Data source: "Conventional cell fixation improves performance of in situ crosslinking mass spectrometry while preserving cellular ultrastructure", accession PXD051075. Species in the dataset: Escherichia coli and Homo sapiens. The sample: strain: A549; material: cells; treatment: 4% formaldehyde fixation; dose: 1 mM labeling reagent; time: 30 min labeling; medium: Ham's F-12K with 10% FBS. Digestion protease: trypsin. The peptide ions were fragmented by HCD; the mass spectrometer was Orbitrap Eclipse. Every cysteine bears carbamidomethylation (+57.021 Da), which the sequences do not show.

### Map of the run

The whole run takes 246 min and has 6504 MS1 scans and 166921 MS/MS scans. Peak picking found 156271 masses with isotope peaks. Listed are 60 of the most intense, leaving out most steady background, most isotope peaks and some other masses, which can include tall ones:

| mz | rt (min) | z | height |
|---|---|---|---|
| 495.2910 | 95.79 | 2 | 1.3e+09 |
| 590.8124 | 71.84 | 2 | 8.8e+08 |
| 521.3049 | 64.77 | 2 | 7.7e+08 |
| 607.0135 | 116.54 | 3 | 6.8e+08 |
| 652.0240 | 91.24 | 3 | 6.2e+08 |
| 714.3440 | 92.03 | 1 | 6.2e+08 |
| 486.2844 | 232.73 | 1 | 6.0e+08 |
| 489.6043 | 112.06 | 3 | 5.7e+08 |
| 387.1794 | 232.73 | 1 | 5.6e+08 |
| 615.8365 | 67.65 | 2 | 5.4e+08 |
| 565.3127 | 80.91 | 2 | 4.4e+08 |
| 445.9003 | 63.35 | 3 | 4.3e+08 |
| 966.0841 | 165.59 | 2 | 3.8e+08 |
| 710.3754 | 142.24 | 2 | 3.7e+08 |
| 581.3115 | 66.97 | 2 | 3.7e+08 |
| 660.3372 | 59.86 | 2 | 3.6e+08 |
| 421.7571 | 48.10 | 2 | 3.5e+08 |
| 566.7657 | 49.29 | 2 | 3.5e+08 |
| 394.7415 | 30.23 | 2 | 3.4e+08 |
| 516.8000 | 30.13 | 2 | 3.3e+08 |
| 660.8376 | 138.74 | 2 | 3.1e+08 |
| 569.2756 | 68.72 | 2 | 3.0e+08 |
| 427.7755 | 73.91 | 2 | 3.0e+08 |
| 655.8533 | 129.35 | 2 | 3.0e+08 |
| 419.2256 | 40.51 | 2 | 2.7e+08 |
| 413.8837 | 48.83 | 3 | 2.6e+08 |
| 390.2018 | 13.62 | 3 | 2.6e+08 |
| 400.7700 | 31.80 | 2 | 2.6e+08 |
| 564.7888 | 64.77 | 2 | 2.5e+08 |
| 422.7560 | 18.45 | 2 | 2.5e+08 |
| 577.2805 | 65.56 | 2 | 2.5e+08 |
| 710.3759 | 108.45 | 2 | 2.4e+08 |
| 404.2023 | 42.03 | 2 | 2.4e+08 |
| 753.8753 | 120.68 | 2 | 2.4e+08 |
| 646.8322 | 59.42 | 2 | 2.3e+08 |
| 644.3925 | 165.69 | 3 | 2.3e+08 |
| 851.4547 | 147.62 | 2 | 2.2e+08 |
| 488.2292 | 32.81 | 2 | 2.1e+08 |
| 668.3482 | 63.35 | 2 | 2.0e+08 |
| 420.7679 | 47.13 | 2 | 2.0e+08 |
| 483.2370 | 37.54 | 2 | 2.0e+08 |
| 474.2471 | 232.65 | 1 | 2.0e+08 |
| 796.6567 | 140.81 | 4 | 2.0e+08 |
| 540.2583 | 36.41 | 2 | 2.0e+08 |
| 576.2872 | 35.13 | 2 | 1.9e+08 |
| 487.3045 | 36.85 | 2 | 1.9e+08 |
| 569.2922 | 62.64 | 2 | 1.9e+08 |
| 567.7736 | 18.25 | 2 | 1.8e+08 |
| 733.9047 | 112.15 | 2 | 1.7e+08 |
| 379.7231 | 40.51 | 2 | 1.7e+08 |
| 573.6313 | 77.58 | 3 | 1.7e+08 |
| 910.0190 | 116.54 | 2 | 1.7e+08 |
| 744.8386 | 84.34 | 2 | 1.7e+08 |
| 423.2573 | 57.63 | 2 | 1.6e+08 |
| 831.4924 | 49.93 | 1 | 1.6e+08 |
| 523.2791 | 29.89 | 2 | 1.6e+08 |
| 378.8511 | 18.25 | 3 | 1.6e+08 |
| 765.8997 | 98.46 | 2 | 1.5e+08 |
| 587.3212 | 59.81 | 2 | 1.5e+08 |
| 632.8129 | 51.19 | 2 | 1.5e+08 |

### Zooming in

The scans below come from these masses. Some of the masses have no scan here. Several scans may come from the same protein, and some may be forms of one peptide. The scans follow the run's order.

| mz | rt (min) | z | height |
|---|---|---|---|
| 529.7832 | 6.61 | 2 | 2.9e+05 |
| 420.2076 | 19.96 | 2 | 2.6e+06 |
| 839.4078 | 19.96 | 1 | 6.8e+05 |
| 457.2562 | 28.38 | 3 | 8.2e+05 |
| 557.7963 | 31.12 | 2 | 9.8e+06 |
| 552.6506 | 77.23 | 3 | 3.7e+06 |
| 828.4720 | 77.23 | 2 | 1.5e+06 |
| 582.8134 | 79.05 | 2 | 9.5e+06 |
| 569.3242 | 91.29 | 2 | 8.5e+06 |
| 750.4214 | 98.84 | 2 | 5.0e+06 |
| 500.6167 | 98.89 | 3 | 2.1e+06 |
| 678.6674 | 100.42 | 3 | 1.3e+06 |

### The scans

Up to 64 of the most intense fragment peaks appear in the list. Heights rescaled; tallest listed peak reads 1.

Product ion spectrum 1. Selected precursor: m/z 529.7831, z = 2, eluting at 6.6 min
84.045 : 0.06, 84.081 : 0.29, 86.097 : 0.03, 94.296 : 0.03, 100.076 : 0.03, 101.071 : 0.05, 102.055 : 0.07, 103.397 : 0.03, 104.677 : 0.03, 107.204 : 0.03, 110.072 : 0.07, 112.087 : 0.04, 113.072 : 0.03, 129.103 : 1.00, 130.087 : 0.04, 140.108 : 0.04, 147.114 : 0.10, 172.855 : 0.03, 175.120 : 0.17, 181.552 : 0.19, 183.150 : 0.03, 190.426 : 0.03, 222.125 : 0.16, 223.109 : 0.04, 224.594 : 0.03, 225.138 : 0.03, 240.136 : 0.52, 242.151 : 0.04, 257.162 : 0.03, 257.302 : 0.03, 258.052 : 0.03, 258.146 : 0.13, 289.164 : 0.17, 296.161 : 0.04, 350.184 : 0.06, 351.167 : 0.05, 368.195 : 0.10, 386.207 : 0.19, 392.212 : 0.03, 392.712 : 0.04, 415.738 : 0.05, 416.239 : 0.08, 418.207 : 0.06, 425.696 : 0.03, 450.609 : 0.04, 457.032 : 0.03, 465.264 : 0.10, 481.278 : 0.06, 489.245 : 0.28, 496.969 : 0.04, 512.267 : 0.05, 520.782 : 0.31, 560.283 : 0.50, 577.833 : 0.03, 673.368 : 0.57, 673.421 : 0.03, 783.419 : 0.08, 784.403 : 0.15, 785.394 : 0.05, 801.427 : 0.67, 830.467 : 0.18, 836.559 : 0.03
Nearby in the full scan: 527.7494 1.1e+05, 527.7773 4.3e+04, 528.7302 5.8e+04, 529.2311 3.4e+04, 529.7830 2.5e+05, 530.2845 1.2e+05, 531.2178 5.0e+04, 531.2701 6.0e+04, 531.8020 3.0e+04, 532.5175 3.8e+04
Possible identities:
1. EKQLAAENR	0.99
What each peak is: 84.045 imm E-H2O | 84.081 imm K-NH3 | 86.097 imm L/I | 101.071 imm Q | 102.055 a1 | 112.087 imm R-NH3 | 175.120 y1 | 240.136 b2-H2O | 242.151 internal QL | 257.162 internal KQ | 258.146 b2 | 289.164 y2 | 368.195 b3-H2O | 386.207 b3 | 392.212 y7-H2O^2+ | 418.207 y3 | 465.264 y8^2+ | 481.278 b4-H2O | 489.245 y4 | 520.782 precursor-H2O^2+ | 560.283 y5 | 673.368 y6 | 783.419 y7-H2O | 784.403 y7-NH3 | 801.427 y7

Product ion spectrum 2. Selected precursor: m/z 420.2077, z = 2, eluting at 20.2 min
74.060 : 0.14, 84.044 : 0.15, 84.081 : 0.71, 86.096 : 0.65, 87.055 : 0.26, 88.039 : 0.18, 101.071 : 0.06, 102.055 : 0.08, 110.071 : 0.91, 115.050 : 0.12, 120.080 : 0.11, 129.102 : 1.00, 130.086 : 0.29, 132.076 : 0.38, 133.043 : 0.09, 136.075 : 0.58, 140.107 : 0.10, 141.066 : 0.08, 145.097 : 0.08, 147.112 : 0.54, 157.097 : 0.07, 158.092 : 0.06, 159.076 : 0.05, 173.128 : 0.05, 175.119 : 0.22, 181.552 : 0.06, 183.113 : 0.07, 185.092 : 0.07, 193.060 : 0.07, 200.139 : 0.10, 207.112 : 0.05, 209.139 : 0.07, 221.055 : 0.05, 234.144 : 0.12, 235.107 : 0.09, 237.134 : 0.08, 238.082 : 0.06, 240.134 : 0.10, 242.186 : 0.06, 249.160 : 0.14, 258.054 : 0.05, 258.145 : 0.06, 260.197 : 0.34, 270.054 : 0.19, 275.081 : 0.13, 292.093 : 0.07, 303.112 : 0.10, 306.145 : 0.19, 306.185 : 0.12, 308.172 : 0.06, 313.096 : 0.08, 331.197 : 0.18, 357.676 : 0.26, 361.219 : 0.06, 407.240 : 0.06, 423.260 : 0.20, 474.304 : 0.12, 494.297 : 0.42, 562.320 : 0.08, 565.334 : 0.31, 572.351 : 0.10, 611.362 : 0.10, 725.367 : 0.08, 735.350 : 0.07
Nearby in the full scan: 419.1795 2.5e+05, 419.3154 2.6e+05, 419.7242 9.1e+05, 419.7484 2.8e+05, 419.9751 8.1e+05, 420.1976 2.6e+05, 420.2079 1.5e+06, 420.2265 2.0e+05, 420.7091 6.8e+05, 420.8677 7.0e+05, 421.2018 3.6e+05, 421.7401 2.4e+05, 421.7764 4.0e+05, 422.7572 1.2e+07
Possible identities:
1. NCAAYLK	0.99
What each peak is: 84.081 imm K-NH3 | 86.096 imm L/I | 87.055 a1 | 129.102 y1-H2O | 130.086 y1-NH3 | 133.043 imm C(cam) | 136.075 imm Y | 147.112 y1 | 242.186 y2-H2O | 258.054 b2-NH3 | 260.197 y2 | 275.081 b2 | 303.112 internal CAA | 306.145 internal AAY | 423.260 y3 | 494.297 y4 | 565.334 y5 | 725.367 y6

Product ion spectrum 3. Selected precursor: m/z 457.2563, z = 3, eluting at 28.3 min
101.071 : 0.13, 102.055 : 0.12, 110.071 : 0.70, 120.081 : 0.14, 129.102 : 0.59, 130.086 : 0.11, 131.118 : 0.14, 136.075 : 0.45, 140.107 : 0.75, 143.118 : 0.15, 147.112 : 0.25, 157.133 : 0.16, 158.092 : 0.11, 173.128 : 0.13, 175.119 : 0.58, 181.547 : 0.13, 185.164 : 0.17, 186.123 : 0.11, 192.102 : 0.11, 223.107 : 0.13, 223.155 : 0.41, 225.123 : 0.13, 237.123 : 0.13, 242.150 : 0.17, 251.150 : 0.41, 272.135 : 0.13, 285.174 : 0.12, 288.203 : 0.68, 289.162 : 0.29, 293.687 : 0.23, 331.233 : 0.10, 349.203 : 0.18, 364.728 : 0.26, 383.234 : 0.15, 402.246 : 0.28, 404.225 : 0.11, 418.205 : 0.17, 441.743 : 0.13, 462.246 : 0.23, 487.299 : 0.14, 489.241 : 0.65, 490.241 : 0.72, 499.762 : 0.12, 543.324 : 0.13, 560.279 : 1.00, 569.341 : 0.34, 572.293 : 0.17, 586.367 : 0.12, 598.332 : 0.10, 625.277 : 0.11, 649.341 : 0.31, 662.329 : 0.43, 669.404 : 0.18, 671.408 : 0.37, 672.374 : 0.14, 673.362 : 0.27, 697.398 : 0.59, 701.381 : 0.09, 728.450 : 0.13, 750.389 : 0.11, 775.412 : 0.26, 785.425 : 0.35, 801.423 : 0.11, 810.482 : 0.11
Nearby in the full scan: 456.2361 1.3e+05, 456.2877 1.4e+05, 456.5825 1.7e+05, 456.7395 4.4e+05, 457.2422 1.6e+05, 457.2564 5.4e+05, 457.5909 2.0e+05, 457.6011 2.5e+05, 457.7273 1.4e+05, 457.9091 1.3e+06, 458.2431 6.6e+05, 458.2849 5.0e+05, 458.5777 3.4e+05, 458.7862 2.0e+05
Compared with scan 1, this peptide measures about 311.20 Da heavier. Recurring here: that scan's y1, y2, y3, y4, y5, y6 and y7. Shifted by that mass: scan 1's b2 to 569.341 (b4 here), b3 to 697.398 (b5 here).
Possible identities:
1. VREK[Propionyl]QLAAENR	0.90
What each peak is: 101.071 imm Q | 102.055 imm E | 120.081 b2-NH3^2+ | 158.092 y1-NH3 | 175.119 y1 | 272.135 y2-NH3 | 285.174 b4^2+ | 289.162 y2 | 349.203 b5^2+ | 418.205 y3 | 489.241 y4 | 560.279 y5 | 569.341 b4 | 598.332 internal REK[Propionyl]Q | 669.404 a5 | 673.362 y6 | 697.398 b5 | 801.423 y7 | 810.482 b6

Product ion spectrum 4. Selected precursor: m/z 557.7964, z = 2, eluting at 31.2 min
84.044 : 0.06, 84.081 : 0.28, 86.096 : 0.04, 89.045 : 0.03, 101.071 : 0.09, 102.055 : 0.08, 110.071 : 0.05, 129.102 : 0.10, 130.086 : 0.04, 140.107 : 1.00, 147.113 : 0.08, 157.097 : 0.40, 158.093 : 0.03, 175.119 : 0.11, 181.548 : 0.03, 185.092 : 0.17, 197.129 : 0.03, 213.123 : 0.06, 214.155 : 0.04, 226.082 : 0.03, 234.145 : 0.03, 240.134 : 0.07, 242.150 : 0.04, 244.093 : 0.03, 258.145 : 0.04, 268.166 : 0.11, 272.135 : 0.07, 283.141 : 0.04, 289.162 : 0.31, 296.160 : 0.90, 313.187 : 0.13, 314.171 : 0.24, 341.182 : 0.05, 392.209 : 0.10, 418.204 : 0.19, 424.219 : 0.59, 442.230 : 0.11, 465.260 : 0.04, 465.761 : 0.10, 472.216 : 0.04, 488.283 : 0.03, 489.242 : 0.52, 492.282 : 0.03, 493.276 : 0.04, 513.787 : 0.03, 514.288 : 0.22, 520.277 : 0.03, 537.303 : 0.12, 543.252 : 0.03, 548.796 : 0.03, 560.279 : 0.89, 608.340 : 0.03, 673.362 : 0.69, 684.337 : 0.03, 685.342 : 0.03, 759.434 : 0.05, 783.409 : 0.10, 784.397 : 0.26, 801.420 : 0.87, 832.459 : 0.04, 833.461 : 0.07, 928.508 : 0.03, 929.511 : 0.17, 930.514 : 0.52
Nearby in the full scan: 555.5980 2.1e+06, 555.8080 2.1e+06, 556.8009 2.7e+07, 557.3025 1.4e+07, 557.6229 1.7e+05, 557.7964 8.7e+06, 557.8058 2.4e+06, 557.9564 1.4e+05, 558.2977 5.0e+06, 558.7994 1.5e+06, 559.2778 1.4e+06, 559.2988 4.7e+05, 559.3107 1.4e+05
Relative to scan 1, this peptide measures about 56.03 Da heavier. The peaks in common include that scan's y1, y2, y3, y4, y5, y6 and y7. Moved by the same mass, divided by the ion's charge: scan 1's b2 to 314.171, b3 to 442.230, y8^2+ to 493.276.
Possible identities:
1. EK[Propionyl]QLAAENR	0.90
What each peak is: 84.044 imm E-H2O | 86.096 imm L/I | 101.071 imm Q | 102.055 a1 | 158.093 y1-NH3 | 175.119 y1 | 214.155 internal QL-CO | 226.082 internal EN-H2O | 242.150 internal QL | 244.093 internal EN | 272.135 y2-NH3 | 289.162 y2 | 296.160 b2-H2O | 313.187 internal K[Propionyl]Q | 314.171 b2 | 392.209 y7-H2O^2+ | 418.204 y3 | 424.219 b3-H2O | 442.230 b3 | 472.216 y4-NH3 | 489.242 y4 | 493.276 y8^2+ | 537.303 b4-H2O | 543.252 y5-NH3 | 548.796 precursor-H2O^2+ | 560.279 y5 | 608.340 b5-H2O | 673.362 y6 | 783.409 y7-H2O | 784.397 y7-NH3 | 801.420 y7

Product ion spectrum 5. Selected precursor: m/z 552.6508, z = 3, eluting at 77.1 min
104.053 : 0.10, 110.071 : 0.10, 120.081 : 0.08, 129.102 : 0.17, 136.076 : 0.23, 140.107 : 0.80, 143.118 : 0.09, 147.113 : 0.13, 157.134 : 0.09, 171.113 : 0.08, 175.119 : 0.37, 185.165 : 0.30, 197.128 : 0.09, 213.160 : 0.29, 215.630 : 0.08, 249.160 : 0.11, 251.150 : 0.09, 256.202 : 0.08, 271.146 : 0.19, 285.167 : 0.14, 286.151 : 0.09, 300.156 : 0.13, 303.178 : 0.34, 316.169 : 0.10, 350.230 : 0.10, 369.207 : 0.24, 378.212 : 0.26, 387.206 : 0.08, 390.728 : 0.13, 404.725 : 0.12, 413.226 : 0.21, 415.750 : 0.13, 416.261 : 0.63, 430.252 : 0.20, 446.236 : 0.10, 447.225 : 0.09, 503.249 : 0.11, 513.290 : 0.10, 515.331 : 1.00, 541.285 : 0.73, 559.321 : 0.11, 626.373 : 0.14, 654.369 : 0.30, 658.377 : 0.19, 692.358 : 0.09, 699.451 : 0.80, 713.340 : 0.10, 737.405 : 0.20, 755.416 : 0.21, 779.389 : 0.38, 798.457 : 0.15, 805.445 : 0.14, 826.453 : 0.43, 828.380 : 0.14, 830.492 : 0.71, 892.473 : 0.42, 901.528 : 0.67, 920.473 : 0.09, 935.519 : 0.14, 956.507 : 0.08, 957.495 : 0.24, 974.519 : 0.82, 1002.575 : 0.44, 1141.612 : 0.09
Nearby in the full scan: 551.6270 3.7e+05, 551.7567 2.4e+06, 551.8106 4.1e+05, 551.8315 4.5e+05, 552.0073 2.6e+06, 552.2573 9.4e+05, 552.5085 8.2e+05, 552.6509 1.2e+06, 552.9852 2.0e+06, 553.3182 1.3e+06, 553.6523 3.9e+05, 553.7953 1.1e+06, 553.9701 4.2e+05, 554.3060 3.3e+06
Possible identities:
1. RQQQLTAMK[Propionyl]VIQR	0.45
2. RQQQLTAMK[Propionyl]VLQR	0.45
What each peak is (first sequence): 104.053 imm M | 175.119 y1 | 185.165 internal VI-CO | 213.160 internal VI | 271.146 b4^2+ | 285.167 b2 | 286.151 y2-NH3 | 303.178 y2 | 316.169 internal MK[Propionyl] | 350.230 y5^2+ | 369.207 b6-H2O^2+ | 378.212 b6^2+ | 387.206 internal AMK[Propionyl] | 404.725 b7-H2O^2+ | 413.226 b3 | 415.750 y6^2+ | 416.261 y3 | 513.290 a4 | 515.331 y4 | 541.285 b4 | 626.373 a5 | 654.369 b5 | 699.451 y5 | 737.405 b6-H2O | 755.416 b6 | 798.457 a7 | 826.453 b7 | 830.492 y6 | 901.528 y7 | 957.495 b8 | 1002.575 y8 | 1141.612 b9

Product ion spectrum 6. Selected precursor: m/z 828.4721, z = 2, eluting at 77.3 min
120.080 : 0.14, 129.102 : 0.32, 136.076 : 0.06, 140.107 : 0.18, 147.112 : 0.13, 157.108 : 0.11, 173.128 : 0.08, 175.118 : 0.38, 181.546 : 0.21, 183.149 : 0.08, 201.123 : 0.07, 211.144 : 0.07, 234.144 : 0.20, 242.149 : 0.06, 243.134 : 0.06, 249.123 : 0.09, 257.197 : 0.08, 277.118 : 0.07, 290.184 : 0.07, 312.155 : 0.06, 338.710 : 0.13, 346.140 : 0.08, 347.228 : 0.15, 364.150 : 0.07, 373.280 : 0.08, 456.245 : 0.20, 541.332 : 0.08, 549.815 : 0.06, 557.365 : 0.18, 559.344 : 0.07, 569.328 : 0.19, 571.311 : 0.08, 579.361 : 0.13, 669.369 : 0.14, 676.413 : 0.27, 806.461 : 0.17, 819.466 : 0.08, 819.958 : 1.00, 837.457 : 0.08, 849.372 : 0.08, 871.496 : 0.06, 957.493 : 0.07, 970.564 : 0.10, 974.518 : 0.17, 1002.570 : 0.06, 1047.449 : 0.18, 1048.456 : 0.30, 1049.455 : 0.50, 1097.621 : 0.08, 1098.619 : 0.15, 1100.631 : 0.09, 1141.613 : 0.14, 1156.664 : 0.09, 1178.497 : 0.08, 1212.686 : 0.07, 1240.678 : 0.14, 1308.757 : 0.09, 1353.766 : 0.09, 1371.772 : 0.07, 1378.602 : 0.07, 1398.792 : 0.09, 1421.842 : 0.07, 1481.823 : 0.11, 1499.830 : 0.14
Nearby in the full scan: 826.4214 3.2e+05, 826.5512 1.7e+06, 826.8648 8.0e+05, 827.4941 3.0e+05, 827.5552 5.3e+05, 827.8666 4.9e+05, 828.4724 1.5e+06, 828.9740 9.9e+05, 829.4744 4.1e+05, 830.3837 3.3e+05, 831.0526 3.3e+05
Possible identities:
1. RQQQLTAMK[Propionyl]VIQR	0.45
2. RQQQLTAMK[Propionyl]VLQR	0.45
What each peak is (first sequence): 157.108 y1-H2O | 175.118 y1 | 549.815 y9-NH3^2+ | 571.311 b9^2+ | 819.466 precursor-H2O^2+ | 819.958 precursor-NH3^2+ | 957.493 b8 | 1002.570 y8 | 1141.613 b9 | 1212.686 a10 | 1240.678 b10 | 1353.766 b11 | 1371.772 y11 | 1481.823 b12 | 1499.830 y12

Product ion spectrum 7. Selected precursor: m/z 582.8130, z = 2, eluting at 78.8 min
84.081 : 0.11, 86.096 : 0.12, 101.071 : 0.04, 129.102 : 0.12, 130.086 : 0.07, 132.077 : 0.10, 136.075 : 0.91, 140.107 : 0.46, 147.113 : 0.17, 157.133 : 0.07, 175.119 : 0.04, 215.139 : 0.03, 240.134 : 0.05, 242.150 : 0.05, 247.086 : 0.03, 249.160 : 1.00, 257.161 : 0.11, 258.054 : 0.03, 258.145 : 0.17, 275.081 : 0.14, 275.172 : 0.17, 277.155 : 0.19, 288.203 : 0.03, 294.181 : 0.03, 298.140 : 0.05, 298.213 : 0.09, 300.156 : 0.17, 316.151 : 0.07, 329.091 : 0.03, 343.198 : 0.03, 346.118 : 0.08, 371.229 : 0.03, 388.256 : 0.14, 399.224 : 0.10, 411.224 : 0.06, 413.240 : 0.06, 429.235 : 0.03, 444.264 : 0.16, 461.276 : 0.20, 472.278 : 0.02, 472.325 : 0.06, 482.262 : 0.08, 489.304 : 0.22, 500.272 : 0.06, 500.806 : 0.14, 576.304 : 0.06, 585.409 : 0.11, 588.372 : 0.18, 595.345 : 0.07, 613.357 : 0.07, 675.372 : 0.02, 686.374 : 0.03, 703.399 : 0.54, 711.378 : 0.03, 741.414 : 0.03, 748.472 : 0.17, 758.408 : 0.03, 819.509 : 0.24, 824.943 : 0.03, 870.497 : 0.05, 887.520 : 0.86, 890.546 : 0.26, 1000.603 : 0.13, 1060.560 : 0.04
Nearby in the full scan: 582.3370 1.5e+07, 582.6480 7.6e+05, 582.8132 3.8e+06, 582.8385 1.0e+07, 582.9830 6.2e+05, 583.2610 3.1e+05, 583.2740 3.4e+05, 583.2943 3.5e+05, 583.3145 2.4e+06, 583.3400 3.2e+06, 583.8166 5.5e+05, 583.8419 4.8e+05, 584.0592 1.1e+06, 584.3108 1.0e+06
Against scan 2, the neutral mass is about 325.21 Da heavier. The peaks in common include scan 2's b2. Shifted by that mass: that scan's y1 to 472.325 (y3 here), y2 to 585.409 (y4 here), y3 to 748.472 (y5 here), y4 to 819.509 (y6 here), y5 to 890.546 (y7 here).
Possible identities:
1. NCAAYLK[Propionyl]LR	0.90
What each peak is: 86.096 imm L/I | 136.075 imm Y | 175.119 y1 | 247.086 a2 | 258.054 b2-NH3 | 275.081 b2 | 288.203 y2 | 329.091 b3-NH3 | 346.118 b3 | 461.276 internal YLK[Propionyl] | 472.325 y3 | 585.409 y4 | 748.472 y5 | 819.509 y6 | 890.546 y7

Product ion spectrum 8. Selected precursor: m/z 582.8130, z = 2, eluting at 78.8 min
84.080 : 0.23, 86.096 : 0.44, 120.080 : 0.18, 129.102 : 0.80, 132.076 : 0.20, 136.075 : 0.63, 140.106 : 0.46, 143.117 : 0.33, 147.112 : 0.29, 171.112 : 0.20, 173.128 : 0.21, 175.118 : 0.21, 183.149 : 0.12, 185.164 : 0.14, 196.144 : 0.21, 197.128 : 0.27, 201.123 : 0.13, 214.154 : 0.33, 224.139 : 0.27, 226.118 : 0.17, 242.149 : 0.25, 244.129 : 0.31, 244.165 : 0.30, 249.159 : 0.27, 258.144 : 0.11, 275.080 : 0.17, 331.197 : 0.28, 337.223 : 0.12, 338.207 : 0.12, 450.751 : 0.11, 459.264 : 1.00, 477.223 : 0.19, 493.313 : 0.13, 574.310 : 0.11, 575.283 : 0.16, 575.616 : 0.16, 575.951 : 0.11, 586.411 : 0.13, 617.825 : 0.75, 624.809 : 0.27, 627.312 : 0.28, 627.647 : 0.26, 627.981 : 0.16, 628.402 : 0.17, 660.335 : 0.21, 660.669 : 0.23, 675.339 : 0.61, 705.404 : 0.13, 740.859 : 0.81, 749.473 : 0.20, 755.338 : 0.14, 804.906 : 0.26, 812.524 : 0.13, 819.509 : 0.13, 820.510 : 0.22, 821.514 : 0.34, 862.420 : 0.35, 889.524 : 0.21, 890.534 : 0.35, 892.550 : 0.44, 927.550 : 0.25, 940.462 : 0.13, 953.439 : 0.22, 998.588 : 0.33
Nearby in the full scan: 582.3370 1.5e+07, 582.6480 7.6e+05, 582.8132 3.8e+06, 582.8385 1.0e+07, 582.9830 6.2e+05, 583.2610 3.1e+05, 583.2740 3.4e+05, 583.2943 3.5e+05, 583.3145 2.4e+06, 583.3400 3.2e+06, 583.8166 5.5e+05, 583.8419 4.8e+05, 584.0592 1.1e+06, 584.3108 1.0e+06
Possible identities: unknown

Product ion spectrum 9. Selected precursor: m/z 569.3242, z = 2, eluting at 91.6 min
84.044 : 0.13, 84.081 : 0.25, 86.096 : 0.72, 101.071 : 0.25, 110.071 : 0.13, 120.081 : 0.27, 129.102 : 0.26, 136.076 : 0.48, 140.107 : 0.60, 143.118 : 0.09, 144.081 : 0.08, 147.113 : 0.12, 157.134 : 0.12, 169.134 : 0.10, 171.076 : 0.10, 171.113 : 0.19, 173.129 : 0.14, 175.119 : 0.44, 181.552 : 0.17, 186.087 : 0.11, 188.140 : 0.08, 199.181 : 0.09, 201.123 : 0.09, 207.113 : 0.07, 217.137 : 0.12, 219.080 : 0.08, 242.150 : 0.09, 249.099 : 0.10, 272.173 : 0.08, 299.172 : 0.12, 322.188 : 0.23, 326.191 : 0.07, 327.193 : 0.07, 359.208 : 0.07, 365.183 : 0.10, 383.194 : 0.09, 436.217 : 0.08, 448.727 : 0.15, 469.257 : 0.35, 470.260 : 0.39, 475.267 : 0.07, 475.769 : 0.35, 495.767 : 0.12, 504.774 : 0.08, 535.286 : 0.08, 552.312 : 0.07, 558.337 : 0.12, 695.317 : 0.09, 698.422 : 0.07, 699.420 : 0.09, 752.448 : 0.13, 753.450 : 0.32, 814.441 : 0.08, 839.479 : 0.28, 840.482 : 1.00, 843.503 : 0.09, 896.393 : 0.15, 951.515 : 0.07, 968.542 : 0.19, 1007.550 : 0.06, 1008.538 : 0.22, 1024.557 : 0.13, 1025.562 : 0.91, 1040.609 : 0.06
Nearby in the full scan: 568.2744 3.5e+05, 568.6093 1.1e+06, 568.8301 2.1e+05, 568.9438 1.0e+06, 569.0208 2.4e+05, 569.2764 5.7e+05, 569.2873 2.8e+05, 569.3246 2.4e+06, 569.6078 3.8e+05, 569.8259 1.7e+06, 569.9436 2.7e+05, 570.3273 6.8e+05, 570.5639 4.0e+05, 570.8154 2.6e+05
Possible identities:
1. IGQSK[Propionyl]VFFR	0.90
What each peak is: 84.044 imm Q-NH3 | 86.096 imm L/I | 101.071 imm Q | 120.081 imm F | 143.118 a2 | 171.113 b2 | 175.119 y1 | 299.172 b3 | 322.188 y2 | 469.257 y3 | 475.267 y7-H2O^2+ | 552.312 b5-H2O | 752.448 y5 | 839.479 y6 | 1024.557 y8

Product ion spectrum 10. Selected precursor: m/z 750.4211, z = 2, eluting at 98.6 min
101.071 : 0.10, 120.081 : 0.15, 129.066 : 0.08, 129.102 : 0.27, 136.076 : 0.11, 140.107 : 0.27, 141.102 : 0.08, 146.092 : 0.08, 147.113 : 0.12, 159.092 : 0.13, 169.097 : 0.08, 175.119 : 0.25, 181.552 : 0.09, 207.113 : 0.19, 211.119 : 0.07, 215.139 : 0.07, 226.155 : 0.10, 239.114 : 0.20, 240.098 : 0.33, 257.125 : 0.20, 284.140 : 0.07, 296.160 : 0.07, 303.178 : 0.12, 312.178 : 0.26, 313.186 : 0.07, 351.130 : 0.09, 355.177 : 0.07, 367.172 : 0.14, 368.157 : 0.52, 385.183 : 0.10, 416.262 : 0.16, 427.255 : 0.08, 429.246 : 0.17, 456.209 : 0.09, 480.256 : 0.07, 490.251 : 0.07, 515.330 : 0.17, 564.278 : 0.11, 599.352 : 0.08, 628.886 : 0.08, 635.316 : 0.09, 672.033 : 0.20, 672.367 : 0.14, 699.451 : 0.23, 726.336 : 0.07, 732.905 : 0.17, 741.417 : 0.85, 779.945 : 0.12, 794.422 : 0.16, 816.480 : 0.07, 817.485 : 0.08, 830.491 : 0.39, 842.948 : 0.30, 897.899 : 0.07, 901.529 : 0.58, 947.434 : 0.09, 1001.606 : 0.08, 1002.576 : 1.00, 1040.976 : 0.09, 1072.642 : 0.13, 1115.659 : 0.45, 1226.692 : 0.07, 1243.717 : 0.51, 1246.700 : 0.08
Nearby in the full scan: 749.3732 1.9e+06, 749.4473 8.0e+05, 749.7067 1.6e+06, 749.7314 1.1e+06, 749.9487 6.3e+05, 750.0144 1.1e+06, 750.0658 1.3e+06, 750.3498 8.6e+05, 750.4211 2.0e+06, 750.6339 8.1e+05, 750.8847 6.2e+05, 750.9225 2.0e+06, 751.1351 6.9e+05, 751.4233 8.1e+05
Possible identities:
1. QQQLTAMK[Propionyl]VIQR	0.45
2. QQQLTAMK[Propionyl]VLQR	0.45
What each peak is (first sequence): 101.071 a1 | 175.119 y1 | 215.139 internal LT | 239.114 b2-H2O | 240.098 b2-NH3 | 257.125 b2 | 303.178 y2 | 367.172 b3-H2O | 368.157 b3-NH3 | 385.183 b3 | 416.262 y3 | 480.256 b4-H2O | 515.330 y4 | 699.451 y5 | 741.417 precursor-H2O^2+ | 830.491 y6 | 901.529 y7 | 1002.576 y8 | 1115.659 y9 | 1226.692 y10-NH3 | 1243.717 y10

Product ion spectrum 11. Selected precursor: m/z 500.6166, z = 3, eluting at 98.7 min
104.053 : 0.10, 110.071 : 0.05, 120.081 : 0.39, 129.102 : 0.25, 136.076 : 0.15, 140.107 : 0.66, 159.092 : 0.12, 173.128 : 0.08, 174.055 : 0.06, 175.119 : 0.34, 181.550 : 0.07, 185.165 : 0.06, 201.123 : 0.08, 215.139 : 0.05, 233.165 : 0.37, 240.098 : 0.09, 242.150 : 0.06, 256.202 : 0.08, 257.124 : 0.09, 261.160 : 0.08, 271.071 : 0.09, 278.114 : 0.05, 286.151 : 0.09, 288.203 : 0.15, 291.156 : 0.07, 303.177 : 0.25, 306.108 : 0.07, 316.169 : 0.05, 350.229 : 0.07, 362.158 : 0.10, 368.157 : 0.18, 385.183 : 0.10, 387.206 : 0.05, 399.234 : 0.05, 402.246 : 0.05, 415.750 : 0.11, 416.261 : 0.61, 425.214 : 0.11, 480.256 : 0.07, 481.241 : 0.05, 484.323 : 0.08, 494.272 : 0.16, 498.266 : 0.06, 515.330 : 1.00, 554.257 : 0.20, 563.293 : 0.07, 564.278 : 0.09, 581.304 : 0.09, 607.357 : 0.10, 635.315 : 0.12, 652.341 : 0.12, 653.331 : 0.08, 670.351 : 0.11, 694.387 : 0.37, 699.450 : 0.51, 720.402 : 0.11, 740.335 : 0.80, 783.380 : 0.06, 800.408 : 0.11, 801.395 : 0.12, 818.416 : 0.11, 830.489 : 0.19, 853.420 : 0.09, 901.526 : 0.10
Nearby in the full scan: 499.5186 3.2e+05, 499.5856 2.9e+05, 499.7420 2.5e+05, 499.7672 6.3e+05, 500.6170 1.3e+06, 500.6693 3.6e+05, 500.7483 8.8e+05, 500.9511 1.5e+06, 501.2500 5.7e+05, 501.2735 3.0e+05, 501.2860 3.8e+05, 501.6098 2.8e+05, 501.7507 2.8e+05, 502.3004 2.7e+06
Possible identities:
1. QQQLTAMK[Propionyl]VIQR	0.45
2. QQQLTAMK[Propionyl]VLQR	0.45
What each peak is (first sequence): 104.053 imm M | 175.119 y1 | 215.139 internal LT | 240.098 b2-NH3 | 242.150 internal QL | 257.124 b2 | 286.151 y2-NH3 | 303.177 y2 | 316.169 internal MK[Propionyl] | 350.229 y5^2+ | 368.157 b3-NH3 | 385.183 b3 | 387.206 internal AMK[Propionyl] | 399.234 y3-NH3 | 415.750 y6^2+ | 416.261 y3 | 480.256 b4-H2O | 481.241 b4-NH3 | 498.266 b4 | 515.330 y4 | 581.304 b5-H2O | 652.341 b6-H2O | 653.331 b6-NH3 | 670.351 b6 | 699.450 y5 | 783.380 b7-H2O | 801.395 b7 | 830.489 y6 | 901.526 y7

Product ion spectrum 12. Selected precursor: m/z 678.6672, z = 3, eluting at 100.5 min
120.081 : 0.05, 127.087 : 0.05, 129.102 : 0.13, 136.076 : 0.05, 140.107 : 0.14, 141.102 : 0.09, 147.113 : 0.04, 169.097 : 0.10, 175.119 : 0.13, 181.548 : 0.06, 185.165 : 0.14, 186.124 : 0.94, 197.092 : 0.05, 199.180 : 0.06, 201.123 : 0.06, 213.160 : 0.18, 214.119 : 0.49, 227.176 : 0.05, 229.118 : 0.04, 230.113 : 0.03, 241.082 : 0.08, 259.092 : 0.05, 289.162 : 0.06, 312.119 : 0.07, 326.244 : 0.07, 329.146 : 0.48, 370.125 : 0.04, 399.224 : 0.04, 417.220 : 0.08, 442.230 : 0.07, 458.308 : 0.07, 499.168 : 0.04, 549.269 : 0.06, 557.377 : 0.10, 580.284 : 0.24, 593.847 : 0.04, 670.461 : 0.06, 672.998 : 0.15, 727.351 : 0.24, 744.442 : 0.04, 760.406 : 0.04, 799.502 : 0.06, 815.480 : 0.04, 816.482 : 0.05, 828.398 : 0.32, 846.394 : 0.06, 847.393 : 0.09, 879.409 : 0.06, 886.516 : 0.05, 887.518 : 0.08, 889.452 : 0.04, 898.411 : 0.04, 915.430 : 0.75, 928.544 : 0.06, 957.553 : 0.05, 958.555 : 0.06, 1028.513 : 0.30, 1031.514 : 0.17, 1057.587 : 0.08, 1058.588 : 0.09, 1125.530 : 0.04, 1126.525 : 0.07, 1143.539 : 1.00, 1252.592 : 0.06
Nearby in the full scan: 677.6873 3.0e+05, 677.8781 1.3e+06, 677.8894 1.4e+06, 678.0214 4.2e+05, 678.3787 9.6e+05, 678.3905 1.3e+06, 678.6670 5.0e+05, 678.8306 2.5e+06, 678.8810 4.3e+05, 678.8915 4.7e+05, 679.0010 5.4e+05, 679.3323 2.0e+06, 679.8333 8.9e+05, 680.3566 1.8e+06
Possible identities:
1. QEEEMMAKEEELVK[Propionyl]VR	0.40
2. another sequence or form	0.60
What each peak is: 175.119 y1 | 230.113 a2 | 241.082 b2-NH3 | 370.125 b3-NH3 | 458.308 y3 | 499.168 b4-NH3 | 557.377 y4 | 670.461 y5 | 672.998 precursor-NH3^3+ | 799.502 y6 | 928.544 y7 | 1057.587 y8 | 1058.588 y8 isotope

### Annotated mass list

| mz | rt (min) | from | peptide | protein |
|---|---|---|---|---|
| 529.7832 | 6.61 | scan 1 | EKQLAAENR | MYH9 |
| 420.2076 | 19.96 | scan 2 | NCAAYLK | MYH9 (or a close relative) |
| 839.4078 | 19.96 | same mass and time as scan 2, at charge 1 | NCAAYLK | MYH9 (or a close relative) |
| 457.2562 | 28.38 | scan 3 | VREK[Propionyl]QLAAENR | MYH9 |
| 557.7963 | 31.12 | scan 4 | EK[Propionyl]QLAAENR | MYH9 |
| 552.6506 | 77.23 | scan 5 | RQQQLTAMK[Propionyl]VIQR (I or L uncertain) | MYH9 (or a close relative) |
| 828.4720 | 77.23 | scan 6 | RQQQLTAMK[Propionyl]VIQR (I or L uncertain) | MYH9 (or a close relative) |
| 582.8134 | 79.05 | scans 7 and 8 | NCAAYLK[Propionyl]LR | MYH9 (or a close relative) |
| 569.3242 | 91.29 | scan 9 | IGQSK[Propionyl]VFFR | MYH9 |
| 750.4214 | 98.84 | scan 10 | QQQLTAMK[Propionyl]VIQR (I or L uncertain) | MYH9 (or a close relative) |
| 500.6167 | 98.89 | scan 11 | QQQLTAMK[Propionyl]VIQR (I or L uncertain) | MYH9 (or a close relative) |
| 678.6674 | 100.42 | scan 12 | QEEEMMAKEEELVK[Propionyl]VR (only a guess) | MYH9, if the peptide is right |

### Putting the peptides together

- Scans 1, 2, 3, 4, 5, 6, 7, 9, 10 and 11: 7 peptides of Myosin-9 (MYH9, P35579). These scans cover residues 756-764, 802-823 and 857-867 of its 1960 residues. 4 of the peptides could also come from a close relative. Scan 12 may belong here too.